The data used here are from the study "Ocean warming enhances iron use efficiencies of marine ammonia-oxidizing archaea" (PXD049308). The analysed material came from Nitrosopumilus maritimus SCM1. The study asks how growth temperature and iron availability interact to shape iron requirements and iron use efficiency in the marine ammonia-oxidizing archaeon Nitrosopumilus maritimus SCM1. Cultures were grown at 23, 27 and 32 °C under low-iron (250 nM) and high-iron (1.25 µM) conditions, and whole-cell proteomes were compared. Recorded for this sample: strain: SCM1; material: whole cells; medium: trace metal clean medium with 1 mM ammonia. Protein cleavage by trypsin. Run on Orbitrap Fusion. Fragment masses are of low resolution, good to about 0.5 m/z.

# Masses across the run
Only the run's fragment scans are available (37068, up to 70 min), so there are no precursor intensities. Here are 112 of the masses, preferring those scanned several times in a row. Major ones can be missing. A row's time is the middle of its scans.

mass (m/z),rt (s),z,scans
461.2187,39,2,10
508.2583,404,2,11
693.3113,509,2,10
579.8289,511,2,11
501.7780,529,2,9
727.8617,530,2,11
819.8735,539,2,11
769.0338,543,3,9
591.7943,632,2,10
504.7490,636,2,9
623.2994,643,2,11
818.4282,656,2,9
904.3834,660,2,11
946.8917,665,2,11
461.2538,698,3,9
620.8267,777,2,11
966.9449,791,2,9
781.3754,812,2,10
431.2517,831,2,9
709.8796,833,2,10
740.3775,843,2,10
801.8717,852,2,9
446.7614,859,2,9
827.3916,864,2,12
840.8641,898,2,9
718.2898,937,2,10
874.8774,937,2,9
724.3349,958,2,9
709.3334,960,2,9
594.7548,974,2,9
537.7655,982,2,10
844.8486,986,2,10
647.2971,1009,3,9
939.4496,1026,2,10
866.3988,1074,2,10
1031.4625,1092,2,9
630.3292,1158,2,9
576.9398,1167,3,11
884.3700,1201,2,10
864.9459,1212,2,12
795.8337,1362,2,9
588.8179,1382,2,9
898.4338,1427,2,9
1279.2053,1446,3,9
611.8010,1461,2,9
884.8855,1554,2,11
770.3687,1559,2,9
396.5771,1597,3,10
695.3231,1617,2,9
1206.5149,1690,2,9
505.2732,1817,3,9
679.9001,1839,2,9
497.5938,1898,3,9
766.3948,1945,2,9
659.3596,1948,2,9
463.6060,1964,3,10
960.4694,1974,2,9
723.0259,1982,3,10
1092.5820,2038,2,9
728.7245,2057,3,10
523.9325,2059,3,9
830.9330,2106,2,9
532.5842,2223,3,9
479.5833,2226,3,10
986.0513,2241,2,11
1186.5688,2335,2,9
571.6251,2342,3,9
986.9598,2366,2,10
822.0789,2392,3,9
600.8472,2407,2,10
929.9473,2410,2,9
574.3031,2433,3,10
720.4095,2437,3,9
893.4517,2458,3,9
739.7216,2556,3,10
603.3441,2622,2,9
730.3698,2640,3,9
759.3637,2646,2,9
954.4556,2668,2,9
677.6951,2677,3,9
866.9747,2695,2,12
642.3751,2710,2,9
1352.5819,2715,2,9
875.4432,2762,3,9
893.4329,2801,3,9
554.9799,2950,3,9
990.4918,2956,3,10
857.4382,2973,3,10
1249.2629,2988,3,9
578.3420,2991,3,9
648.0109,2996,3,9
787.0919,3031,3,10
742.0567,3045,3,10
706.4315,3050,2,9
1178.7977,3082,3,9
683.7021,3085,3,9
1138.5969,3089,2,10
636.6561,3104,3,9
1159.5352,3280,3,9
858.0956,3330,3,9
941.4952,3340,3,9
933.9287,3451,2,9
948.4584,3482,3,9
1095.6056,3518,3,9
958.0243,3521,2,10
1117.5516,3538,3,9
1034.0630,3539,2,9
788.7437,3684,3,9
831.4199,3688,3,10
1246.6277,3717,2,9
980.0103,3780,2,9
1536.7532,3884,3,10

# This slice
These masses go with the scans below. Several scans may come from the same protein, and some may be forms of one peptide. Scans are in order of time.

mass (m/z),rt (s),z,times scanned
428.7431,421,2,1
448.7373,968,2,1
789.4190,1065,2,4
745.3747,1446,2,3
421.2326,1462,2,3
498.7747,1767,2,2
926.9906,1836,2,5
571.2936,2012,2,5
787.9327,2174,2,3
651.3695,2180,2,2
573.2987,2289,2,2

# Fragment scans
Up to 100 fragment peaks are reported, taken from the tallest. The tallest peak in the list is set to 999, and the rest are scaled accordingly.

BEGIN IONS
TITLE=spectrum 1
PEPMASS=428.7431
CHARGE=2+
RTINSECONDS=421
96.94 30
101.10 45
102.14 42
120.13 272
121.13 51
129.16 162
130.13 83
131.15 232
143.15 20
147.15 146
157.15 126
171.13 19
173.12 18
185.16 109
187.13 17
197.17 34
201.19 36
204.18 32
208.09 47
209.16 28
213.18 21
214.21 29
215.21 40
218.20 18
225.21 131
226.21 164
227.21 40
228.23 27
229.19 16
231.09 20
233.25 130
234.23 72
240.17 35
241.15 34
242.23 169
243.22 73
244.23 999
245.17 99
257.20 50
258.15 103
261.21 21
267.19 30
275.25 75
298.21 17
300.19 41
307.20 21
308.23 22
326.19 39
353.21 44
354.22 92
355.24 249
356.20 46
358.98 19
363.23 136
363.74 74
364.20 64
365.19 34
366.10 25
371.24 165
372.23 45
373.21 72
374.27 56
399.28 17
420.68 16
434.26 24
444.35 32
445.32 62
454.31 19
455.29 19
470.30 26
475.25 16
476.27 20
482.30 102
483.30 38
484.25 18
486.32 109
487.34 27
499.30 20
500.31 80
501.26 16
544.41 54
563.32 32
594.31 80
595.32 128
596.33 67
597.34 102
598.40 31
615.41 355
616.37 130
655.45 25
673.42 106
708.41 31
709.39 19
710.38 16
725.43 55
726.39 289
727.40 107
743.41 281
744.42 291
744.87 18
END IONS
Peptide: IQEIEPK, 0.99
Source protein: Response regulator receiver protein (Nmar_1619, A9A637)
Peaks accounted for: 129.16 y1-H2O | 147.15 y1 | 214.21 a2 | 225.21 b2-NH3 | 226.21 y2-H2O | 242.23 b2 | 244.23 y2 | 353.21 b3-H2O | 354.22 b3-NH3 | 355.24 y3-H2O | 371.24 b3 | 373.21 y3 | 486.32 y4 | 487.34 y4 M+1 | 595.32 b5-H2O | 597.34 y5-H2O | 615.41 y5 | 616.37 y5 M+1 | 725.43 y6-H2O | 726.39 y6-NH3 | 727.40 y6-NH3 M+1 | 743.41 y6

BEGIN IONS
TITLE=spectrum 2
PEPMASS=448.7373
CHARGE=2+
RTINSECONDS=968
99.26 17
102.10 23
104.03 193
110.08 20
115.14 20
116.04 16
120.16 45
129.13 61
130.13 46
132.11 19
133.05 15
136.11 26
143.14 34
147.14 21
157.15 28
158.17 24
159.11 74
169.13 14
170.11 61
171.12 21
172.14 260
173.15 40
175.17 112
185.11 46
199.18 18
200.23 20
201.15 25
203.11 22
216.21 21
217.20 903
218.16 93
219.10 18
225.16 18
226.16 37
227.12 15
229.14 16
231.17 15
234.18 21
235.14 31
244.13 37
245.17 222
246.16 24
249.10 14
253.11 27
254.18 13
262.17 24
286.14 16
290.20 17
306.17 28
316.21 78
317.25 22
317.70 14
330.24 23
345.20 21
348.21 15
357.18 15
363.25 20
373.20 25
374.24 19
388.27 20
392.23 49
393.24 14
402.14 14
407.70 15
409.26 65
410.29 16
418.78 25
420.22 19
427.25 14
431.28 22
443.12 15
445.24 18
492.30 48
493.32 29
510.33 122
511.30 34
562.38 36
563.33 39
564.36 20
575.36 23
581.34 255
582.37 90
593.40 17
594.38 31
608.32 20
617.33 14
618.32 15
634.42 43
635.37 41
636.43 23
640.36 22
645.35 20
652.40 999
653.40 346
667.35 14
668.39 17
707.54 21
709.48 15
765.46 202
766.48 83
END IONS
Peptide: MLAATFSR, 0.99
Source protein: Sulfotransferase (Nmar_0166, A9A1U1)
Peaks accounted for: 120.16 immonium F | 157.15 y1-H2O | 175.17 y1 | 217.20 a2 | 245.17 b2 | 262.17 y2 | 316.21 b3 | 392.23 y3-NH3 | 393.24 y3-NH3 M+1 | 409.26 y3 | 410.29 y3 M+1 | 492.30 y4-H2O | 510.33 y4 | 511.30 y4 M+1 | 563.33 y5-H2O | 581.34 y5 | 582.37 y5 M+1 | 634.42 y6-H2O | 652.40 y6 | 653.40 y6 M+1 | 765.46 y7 | 766.48 y7 M+1

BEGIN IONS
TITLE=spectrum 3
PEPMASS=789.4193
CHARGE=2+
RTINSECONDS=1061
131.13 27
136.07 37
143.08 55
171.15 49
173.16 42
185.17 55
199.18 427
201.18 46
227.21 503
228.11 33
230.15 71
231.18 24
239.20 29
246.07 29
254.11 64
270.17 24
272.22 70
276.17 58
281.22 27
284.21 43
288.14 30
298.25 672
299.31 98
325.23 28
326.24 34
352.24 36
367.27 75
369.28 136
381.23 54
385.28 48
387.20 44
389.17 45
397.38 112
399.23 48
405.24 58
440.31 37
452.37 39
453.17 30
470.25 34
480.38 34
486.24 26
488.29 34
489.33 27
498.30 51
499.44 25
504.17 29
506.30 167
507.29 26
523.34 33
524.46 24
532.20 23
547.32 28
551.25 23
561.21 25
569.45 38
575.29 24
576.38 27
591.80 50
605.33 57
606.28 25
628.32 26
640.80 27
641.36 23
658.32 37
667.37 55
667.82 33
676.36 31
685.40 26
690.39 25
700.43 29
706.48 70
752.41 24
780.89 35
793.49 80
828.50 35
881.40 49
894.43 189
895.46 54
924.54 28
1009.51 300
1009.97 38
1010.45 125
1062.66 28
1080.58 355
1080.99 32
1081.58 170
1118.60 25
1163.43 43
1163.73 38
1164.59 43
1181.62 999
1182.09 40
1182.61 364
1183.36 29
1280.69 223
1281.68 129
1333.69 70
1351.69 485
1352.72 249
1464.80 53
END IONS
Peptide: IIAVTADTSTVTEEK, 0.99
Source protein: Response regulator receiver protein (Nmar_1619, A9A637)
Peaks accounted for: 199.18 a2 | 227.21 b2 | 276.17 y2 | 298.25 b3 | 369.28 a4 | 387.20 y3-H2O | 397.38 b4 | 405.24 y3 | 480.38 b5-H2O | 488.29 y4-H2O | 498.30 b5 | 506.30 y4 | 507.29 y4 M+1 | 569.45 b6 | 605.33 y5 | 606.28 y5 M+1 | 676.36 y13++ | 706.48 y6 | 793.49 y7 | 894.43 y8 | 895.46 y8 M+1 | 1009.51 y9 | 1080.58 y10 | 1181.62 y11 | 1280.69 y12 | 1281.68 y12 M+1 | 1333.69 y13-H2O | 1351.69 y13 | 1352.72 y13 M+1 | 1464.80 y14

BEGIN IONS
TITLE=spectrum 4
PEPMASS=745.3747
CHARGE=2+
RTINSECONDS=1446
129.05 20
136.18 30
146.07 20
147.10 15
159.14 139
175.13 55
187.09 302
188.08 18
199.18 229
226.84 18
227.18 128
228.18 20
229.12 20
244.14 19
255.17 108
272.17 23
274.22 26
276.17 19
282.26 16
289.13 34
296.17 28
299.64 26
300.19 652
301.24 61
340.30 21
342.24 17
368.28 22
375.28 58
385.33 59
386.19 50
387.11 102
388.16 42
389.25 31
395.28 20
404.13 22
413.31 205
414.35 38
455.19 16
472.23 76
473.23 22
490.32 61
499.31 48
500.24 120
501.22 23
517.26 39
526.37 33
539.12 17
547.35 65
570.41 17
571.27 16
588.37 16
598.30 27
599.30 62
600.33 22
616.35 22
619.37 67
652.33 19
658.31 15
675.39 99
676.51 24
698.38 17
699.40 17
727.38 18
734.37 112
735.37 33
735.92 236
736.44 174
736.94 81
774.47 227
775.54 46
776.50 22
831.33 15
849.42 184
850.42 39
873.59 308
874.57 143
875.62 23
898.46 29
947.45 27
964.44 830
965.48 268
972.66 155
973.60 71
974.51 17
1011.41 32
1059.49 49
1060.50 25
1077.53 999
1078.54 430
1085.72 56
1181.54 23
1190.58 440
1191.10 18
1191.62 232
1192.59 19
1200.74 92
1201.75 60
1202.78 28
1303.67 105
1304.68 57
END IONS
Peptide: SVIIIDDDEDTVR, 0.99
Source protein: Response regulator receiver protein (Nmar_1619, A9A637)
Peaks accounted for: 159.14 a2 | 175.13 y1 | 187.09 b2 | 272.17 a3 | 274.22 y2 | 300.19 b3 | 375.28 y3 | 385.33 a4 | 395.28 b4-H2O | 413.31 b4 | 414.35 b4 M+1 | 472.23 y4-H2O | 490.32 y4 | 526.37 b5 | 619.37 y5 | 734.37 y6 | 735.37 y6 M+1 | 736.44 prec-H2O++ | 849.42 y7 | 850.42 y7 M+1 | 947.45 y8-NH3 | 964.44 y8 | 965.48 y8 M+1 | 1059.49 y9-H2O | 1077.53 y9 | 1078.54 y9 M+1 | 1190.58 y10 | 1303.67 y11 | 1304.68 y11 M+1

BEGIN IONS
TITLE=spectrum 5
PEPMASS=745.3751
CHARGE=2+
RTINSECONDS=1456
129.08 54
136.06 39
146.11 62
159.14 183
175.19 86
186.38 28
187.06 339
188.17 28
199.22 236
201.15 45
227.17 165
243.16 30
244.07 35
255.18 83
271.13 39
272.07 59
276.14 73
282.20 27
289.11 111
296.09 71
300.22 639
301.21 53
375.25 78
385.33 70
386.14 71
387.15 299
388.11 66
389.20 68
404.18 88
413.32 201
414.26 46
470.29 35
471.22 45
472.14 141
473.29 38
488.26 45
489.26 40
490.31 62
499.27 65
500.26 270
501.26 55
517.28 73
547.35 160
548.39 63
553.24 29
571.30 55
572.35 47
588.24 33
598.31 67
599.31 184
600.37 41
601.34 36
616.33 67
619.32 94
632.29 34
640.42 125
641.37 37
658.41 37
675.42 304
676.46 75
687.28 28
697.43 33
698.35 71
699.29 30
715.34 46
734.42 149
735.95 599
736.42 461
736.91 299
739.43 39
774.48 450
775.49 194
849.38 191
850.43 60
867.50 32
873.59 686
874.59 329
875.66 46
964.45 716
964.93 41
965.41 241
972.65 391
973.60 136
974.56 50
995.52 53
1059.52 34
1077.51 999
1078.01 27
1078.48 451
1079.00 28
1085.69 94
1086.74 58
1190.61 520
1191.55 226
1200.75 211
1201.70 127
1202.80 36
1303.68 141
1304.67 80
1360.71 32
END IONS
The same precursor as scan 4 and at about the same time. The peaks in common include that scan's y4, y5, y6, y7, y8, y9, y10 and y11.
Peptide: SVIIIDDDEDTVR, 0.99
Source protein: Response regulator receiver protein (Nmar_1619, A9A637)
Peaks accounted for: 159.14 a2 | 175.19 y1 | 187.06 b2 | 282.20 b3-H2O | 300.22 b3 | 375.25 y3 | 385.33 a4 | 413.32 b4 | 414.26 b4 M+1 | 490.31 y4 | 619.32 y5 | 734.42 y6 | 735.95 prec-H2O++ | 849.38 y7 | 850.43 y7 M+1 | 964.45 y8 | 1059.52 y9-H2O | 1077.51 y9 | 1190.61 y10 | 1191.55 y10 M+1 | 1303.68 y11 | 1304.67 y11 M+1

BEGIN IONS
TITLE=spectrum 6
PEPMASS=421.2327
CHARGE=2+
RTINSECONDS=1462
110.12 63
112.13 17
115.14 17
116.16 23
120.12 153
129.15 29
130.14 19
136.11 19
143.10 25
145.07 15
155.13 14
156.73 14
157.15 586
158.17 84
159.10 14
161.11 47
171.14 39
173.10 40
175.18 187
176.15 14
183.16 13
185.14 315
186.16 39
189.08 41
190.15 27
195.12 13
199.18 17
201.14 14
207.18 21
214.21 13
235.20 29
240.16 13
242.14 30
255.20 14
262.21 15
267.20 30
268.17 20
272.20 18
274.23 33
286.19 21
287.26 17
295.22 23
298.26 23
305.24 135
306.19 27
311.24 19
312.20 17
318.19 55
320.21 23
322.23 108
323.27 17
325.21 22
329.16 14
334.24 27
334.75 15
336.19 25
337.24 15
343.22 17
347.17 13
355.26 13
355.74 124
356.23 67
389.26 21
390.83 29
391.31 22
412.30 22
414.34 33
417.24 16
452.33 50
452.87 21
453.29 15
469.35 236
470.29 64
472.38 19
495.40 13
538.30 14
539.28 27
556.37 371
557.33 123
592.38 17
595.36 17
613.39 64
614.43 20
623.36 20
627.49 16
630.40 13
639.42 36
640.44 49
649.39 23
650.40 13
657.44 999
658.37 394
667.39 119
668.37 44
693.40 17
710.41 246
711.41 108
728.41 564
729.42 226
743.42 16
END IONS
Peptide: LATSFFR, 0.99
Source protein: Sulfotransferase (Nmar_0166, A9A1U1)
Peaks accounted for: 120.12 immonium F | 157.15 a2 | 175.18 y1 | 185.14 b2 | 286.19 b3 | 305.24 y2-NH3 | 322.23 y2 | 355.74 y6-H2O++ | 452.33 y3-NH3 | 469.35 y3 | 470.29 y3 M+1 | 539.28 y4-NH3 | 556.37 y4 | 557.33 y4 M+1 | 640.44 y5-NH3 | 649.39 b6-H2O | 650.40 b6-H2O M+1 | 657.44 y5 | 658.37 y5 M+1 | 667.39 b6 | 668.37 b6 M+1 | 710.41 y6-H2O | 728.41 y6 | 729.42 y6 M+1

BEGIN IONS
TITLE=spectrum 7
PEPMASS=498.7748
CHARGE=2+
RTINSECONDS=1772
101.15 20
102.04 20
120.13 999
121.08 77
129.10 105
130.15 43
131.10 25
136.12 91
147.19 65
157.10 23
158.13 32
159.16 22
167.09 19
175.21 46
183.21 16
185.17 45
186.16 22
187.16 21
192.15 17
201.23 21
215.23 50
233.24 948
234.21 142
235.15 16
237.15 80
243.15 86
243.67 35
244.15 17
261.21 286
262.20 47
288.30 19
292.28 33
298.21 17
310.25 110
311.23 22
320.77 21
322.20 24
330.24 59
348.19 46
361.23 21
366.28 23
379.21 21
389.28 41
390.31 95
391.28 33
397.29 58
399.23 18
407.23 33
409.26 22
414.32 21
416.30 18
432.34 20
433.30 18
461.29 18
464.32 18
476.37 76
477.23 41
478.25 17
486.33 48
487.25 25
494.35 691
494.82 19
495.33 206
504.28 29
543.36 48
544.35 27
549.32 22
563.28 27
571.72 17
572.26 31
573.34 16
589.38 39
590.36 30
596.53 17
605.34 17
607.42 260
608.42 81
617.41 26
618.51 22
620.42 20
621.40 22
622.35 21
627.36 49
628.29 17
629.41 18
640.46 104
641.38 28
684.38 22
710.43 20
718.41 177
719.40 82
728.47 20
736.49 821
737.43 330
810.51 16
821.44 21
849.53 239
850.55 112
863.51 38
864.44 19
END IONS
Peptide: FLELPSYK, 0.99
Source protein: Sulfotransferase (Nmar_0166, A9A1U1)
Peaks accounted for: 129.10 y1-H2O | 136.12 immonium Y | 147.19 y1 | 233.24 a2 | 243.15 b2-H2O | 261.21 b2 | 292.28 y2-H2O | 310.25 y2 | 390.31 b3 | 391.28 b3 M+1 | 397.29 y3 | 476.37 y4-H2O | 494.35 y4 | 589.38 y5-H2O | 607.42 y5 | 608.42 y5 M+1 | 718.41 y6-H2O | 736.49 y6 | 737.43 y6 M+1 | 849.53 y7 | 850.55 b7

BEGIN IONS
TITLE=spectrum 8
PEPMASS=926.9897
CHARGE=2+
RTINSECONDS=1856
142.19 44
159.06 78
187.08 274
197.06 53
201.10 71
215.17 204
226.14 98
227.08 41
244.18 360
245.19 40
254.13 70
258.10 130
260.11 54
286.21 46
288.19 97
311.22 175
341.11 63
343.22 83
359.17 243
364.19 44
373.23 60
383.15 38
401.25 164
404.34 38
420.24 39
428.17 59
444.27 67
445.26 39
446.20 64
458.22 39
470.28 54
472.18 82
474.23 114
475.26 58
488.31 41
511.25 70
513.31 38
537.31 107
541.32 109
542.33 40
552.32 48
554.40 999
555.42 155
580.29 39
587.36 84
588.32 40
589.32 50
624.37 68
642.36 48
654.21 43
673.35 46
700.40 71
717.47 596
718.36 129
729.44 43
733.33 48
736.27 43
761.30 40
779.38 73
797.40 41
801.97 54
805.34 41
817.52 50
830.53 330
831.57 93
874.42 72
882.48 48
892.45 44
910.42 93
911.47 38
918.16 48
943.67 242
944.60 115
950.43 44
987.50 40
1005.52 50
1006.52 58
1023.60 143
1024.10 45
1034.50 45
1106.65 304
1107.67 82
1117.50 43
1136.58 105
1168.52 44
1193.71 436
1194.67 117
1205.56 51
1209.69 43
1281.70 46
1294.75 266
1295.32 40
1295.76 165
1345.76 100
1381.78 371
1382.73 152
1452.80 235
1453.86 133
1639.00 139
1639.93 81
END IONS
Peptide: ITGEASTSYLIYPNVPK, 0.99
Source protein: Sulfotransferase (Nmar_0166, A9A1U1)
Peaks accounted for: 187.08 a2 | 215.17 b2 | 226.14 y2-H2O | 244.18 y2 or a3 | 254.13 b3-H2O | 343.22 y3 | 373.23 a4 | 383.15 b4-H2O | 401.25 b4 | 444.27 a5 | 472.18 b5 | 537.31 y5-NH3 | 541.32 b6-H2O | 554.40 y5 | 555.42 y5 M+1 | 642.36 b7-H2O | 700.40 y6-NH3 | 717.47 y6 | 718.36 y6 M+1 | 729.44 b8-H2O | 830.53 y7 | 831.57 y7 M+1 | 882.48 a9 | 892.45 b9-H2O | 910.42 b9 | 911.47 b9 M+1 | 918.16 prec-H2O++ | 943.67 y8 | 944.60 y8 M+1 | 1005.52 b10-H2O | 1023.60 b10 | 1106.65 y9 | 1107.67 y9 M+1 | 1136.58 b11 | 1193.71 y10 | 1194.67 y10 M+1 | 1281.70 b12-H2O | 1294.75 y11 | 1381.78 y12 | 1382.73 y12 M+1 | 1452.80 y13 | 1453.86 y13 M+1 | 1639.00 y15 | 1639.93 y15 M+1

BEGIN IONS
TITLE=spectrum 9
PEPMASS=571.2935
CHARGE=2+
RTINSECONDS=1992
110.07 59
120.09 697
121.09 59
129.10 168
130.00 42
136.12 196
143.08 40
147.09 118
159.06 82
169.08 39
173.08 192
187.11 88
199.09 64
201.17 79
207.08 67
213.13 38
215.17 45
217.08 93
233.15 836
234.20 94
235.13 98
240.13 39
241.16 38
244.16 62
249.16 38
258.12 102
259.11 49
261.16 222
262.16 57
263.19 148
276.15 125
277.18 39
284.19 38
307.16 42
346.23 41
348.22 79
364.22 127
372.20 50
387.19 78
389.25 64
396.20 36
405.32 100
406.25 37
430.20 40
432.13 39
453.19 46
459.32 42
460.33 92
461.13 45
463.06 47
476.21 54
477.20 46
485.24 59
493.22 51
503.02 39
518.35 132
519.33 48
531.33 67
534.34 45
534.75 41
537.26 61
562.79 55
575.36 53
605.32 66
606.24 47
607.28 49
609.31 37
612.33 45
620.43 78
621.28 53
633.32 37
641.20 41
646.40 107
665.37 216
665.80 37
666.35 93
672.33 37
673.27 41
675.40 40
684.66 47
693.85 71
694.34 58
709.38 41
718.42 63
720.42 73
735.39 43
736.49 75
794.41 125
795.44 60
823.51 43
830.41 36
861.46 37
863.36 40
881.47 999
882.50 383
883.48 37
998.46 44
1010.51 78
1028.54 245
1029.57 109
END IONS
Peptide: LFSEFLEEK, 0.99
Source protein: Response regulator receiver protein (Nmar_1619, A9A637)
Peaks accounted for: 120.09 immonium F | 129.10 y1-H2O | 147.09 y1 | 233.15 a2 | 258.12 y2-H2O | 261.16 b2 | 276.15 y2 | 348.22 b3 | 387.19 y3-H2O | 405.32 y3 | 406.25 y3 M+1 | 459.32 b4-H2O | 518.35 y4 | 519.33 y4 M+1 | 665.37 y5 | 794.41 y6 | 795.44 y6 M+1 | 881.47 y7 | 882.50 y7 M+1 | 1010.51 y8-H2O | 1028.54 y8 | 1029.57 y8 M+1

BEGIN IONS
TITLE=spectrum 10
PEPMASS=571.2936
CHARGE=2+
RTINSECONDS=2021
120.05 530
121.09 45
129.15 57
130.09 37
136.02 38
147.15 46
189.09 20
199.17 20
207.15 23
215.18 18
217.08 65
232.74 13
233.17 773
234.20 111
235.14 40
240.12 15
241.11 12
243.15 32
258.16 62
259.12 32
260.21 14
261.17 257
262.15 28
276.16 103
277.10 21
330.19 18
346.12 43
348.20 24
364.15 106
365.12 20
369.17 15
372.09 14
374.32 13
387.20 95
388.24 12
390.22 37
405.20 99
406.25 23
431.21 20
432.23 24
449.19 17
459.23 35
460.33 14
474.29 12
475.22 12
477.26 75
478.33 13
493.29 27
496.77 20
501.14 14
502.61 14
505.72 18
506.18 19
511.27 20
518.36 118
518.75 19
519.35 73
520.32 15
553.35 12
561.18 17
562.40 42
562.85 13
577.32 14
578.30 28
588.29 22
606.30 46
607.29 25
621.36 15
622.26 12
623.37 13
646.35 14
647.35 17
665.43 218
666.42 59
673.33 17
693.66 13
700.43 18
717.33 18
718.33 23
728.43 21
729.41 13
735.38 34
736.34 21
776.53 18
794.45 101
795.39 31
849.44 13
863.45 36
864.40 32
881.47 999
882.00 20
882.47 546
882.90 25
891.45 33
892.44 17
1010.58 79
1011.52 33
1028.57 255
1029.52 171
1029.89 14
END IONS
Same precursor as scan 9 and at about the same time. Recurring here: scan 9's y1, y2, y3, y4, y5, y6, y7 and y8.
Peptide: LFSEFLEEK, 0.99
Source protein: Response regulator receiver protein (Nmar_1619, A9A637)
Peaks accounted for: 120.05 immonium F | 129.15 y1-H2O | 147.15 y1 | 233.17 a2 | 243.15 b2-H2O | 258.16 y2-H2O | 261.17 b2 | 276.16 y2 | 348.20 b3 | 387.20 y3-H2O | 405.20 y3 | 406.25 y3 M+1 | 459.23 b4-H2O | 460.33 b4-H2O M+1 | 477.26 b4 | 478.33 b4 M+1 | 518.36 y4 | 562.40 prec-H2O++ | 606.30 b5-H2O | 665.43 y5 | 666.42 y5 M+1 | 794.45 y6 | 795.39 y6 M+1 | 863.45 y7-H2O | 881.47 y7 | 1010.58 y8-H2O | 1028.57 y8 | 1029.52 y8 M+1

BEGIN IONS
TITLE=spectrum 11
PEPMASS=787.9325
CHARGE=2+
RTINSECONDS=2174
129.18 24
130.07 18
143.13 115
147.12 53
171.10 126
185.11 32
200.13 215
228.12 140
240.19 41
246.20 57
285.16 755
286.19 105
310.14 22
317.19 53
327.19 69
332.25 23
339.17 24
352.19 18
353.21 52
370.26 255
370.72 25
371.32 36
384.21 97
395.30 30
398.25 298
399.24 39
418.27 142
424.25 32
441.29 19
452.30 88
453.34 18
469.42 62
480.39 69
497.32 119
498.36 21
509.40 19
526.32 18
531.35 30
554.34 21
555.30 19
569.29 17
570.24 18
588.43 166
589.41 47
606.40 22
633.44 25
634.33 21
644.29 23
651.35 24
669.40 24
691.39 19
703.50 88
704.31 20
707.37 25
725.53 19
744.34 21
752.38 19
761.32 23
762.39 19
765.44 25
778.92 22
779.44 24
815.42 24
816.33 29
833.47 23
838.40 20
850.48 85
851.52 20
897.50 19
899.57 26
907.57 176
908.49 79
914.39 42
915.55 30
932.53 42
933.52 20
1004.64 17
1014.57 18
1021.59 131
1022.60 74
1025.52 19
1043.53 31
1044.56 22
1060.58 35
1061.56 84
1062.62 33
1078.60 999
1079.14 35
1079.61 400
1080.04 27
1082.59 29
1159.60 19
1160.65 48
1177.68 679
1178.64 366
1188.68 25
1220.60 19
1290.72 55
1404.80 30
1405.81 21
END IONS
Peptide: GINIVGNGFDGITAVK, 0.99
Source protein: Response regulator receiver protein (Nmar_1619, A9A637)
Peaks accounted for: 129.18 y1-H2O | 143.13 a2 | 147.12 y1 | 171.10 b2 | 228.12 y2-H2O | 246.20 y2 | 285.16 b3 | 317.19 y3 | 370.26 a4 | 398.25 b4 | 399.24 b4 M+1 | 418.27 y4 | 469.42 a5 | 480.39 b5-NH3 | 497.32 b5 | 498.36 b5 M+1 | 531.35 y5 | 554.34 b6 | 588.43 y6 | 651.35 b7-NH3 | 703.50 y7 | 704.31 y7 M+1 | 707.37 b8-H2O | 778.92 prec-H2O++ | 833.47 y8-NH3 | 850.48 y8 | 851.52 y8 M+1 | 907.57 y9 | 908.49 y9 M+1 | 1021.59 y10 | 1022.60 y10 M+1 | 1044.56 b11 | 1060.58 y11-H2O | 1061.56 y11-NH3 | 1062.62 y11-NH3 M+1 | 1078.60 y11 | 1159.60 y12-H2O | 1160.65 y12-NH3 | 1177.68 y12 | 1178.64 y12 M+1 | 1290.72 y13 | 1404.80 y14 | 1405.81 y14 M+1

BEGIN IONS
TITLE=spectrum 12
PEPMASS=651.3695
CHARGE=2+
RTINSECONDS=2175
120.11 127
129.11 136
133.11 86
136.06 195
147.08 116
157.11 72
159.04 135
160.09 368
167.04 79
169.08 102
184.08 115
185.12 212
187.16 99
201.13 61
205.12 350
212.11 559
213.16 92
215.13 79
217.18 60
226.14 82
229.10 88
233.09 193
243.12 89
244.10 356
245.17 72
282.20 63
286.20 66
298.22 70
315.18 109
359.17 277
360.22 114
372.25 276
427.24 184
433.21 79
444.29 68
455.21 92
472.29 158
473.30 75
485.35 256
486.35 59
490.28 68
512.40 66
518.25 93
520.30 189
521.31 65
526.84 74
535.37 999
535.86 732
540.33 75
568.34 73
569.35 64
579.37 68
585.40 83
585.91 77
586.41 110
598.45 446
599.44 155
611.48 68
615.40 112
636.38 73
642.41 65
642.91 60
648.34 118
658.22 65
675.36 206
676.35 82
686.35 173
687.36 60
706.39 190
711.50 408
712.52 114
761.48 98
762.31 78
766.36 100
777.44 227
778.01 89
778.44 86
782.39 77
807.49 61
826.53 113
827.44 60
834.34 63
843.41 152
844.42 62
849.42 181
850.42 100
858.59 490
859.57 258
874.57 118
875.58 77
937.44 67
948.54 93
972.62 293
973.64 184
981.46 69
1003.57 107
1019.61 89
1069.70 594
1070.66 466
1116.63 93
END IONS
Peptide: MTPNFIIIGAPK, 0.99
Source protein: Sulfotransferase (Nmar_0166, A9A1U1)
Peaks accounted for: 120.11 immonium F | 129.11 y1-H2O | 147.08 y1 | 205.12 a2 | 215.13 b2-H2O | 226.14 y2-H2O | 233.09 b2 | 244.10 y2 | 298.22 y3-NH3 | 315.18 y3 | 372.25 y4 | 427.24 b4-NH3 | 444.29 b4 | 485.35 y5 | 486.35 y5 M+1 | 535.37 y10++ | 585.91 y11++ | 598.45 y6 | 599.44 y6 M+1 | 642.41 prec-H2O++ | 686.35 b6-H2O | 711.50 y7 | 712.52 y7 M+1 | 858.59 y8 | 859.57 y8 M+1 | 972.62 y9 | 973.64 y9 M+1 | 1069.70 y10 | 1070.66 y10 M+1

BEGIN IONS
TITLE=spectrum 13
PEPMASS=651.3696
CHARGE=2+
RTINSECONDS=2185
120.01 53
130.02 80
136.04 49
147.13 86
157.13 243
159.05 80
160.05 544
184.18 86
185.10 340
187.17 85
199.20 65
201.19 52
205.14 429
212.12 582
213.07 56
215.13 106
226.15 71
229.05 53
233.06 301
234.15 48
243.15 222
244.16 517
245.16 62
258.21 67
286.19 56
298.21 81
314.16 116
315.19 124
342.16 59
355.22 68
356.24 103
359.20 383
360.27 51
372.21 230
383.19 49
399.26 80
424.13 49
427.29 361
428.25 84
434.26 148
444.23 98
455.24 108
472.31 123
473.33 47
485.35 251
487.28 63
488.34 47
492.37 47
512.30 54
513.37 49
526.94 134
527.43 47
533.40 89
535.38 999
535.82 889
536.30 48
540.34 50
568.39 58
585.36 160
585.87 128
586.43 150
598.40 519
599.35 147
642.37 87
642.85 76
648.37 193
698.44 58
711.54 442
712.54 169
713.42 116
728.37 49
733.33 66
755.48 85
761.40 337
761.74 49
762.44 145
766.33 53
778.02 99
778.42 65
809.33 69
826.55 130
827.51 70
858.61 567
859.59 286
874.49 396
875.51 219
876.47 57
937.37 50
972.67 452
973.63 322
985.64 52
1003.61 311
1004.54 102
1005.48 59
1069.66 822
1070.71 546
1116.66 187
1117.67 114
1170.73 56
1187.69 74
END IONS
The same precursor as scan 12 and at about the same time. Recurring here: that scan's y5, y6, y7, y8, y9, y10, y10++ and y11++.
Peptide: MTPNFIIIGAPK, 0.99
Source protein: Sulfotransferase (Nmar_0166, A9A1U1)
Peaks accounted for: 120.01 immonium F | 130.02 y1-NH3 | 147.13 y1 | 205.14 a2 | 215.13 b2-H2O | 226.15 y2-H2O | 233.06 b2 | 244.16 y2 | 298.21 y3-NH3 | 315.19 y3 | 355.22 y4-NH3 | 356.24 y7++ | 372.21 y4 | 444.23 b4 | 485.35 y5 | 535.38 y10++ | 585.87 y11++ | 598.40 y6 | 599.35 y6 M+1 | 642.37 prec-H2O++ | 711.54 y7 | 712.54 y7 M+1 | 858.61 y8 | 859.59 y8 M+1 | 972.67 y9 | 973.63 y9 M+1 | 1069.66 y10 | 1070.71 y10 M+1 | 1170.73 y11

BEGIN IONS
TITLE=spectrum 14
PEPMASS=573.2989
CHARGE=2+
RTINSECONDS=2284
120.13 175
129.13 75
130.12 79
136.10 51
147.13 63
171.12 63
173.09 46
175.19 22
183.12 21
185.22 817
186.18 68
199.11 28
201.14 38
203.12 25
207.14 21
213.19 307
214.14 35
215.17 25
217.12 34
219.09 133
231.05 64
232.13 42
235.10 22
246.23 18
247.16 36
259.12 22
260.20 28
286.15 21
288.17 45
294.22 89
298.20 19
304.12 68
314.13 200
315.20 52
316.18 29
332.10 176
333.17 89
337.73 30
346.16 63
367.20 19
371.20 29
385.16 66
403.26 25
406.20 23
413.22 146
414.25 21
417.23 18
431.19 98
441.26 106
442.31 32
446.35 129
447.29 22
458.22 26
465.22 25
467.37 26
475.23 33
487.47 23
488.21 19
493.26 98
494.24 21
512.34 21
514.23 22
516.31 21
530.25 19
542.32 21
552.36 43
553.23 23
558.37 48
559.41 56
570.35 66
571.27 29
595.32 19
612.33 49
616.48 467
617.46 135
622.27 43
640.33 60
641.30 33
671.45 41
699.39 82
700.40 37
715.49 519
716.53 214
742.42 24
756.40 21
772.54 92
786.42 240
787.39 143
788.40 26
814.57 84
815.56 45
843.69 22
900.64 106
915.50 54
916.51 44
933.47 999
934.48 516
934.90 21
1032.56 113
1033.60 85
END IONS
Peptide: IVFSEEFFK, 0.99
Source protein: Sulfotransferase (Nmar_0166, A9A1U1)
Peaks accounted for: 120.13 immonium F | 129.13 y1-H2O | 130.12 y1-NH3 | 147.13 y1 | 185.22 a2 | 213.19 b2 | 294.22 y2 | 441.26 y3 | 442.31 y3 M+1 | 552.36 y4-H2O | 558.37 b5-H2O | 570.35 y4 | 571.27 y4 M+1 | 699.39 y5 | 700.40 y5 M+1 | 786.42 y6 | 787.39 y6 M+1 | 915.50 y7-H2O | 933.47 y7 | 934.48 y7 M+1 | 1032.56 y8 | 1033.60 y8 M+1

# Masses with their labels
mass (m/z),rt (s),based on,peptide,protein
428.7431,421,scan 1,IQEIEPK,Response regulator receiver protein (A9A637)
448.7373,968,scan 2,MLAATFSR,Sulfotransferase (A9A1U1)
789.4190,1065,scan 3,IIAVTADTSTVTEEK,Response regulator receiver protein (A9A637)
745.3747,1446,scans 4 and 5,SVIIIDDDEDTVR,Response regulator receiver protein (A9A637)
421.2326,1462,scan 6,LATSFFR,Sulfotransferase (A9A1U1)
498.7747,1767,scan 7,FLELPSYK,Sulfotransferase (A9A1U1)
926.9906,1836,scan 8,ITGEASTSYLIYPNVPK,Sulfotransferase (A9A1U1)
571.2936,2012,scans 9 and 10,LFSEFLEEK,Response regulator receiver protein (A9A637)
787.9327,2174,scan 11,GINIVGNGFDGITAVK,Response regulator receiver protein (A9A637)
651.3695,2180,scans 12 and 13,MTPNFIIIGAPK,Sulfotransferase (A9A1U1)
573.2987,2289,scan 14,IVFSEEFFK,Sulfotransferase (A9A1U1)

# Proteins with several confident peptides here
- Scans 1, 3, 4, 5, 9, 10 and 11: 5 peptides of Response regulator receiver protein (Nmar_1619, A9A637). These scans cover residues 4-41, 69-75 and 78-92 of its 116 residues.
- Scans 2, 6, 7, 8, 12, 13 and 14: 6 peptides of Sulfotransferase (Nmar_0166, A9A1U1). These scans cover residues 1-8, 20-38, 90-106, 215-223 and 235-242 of its 295 residues.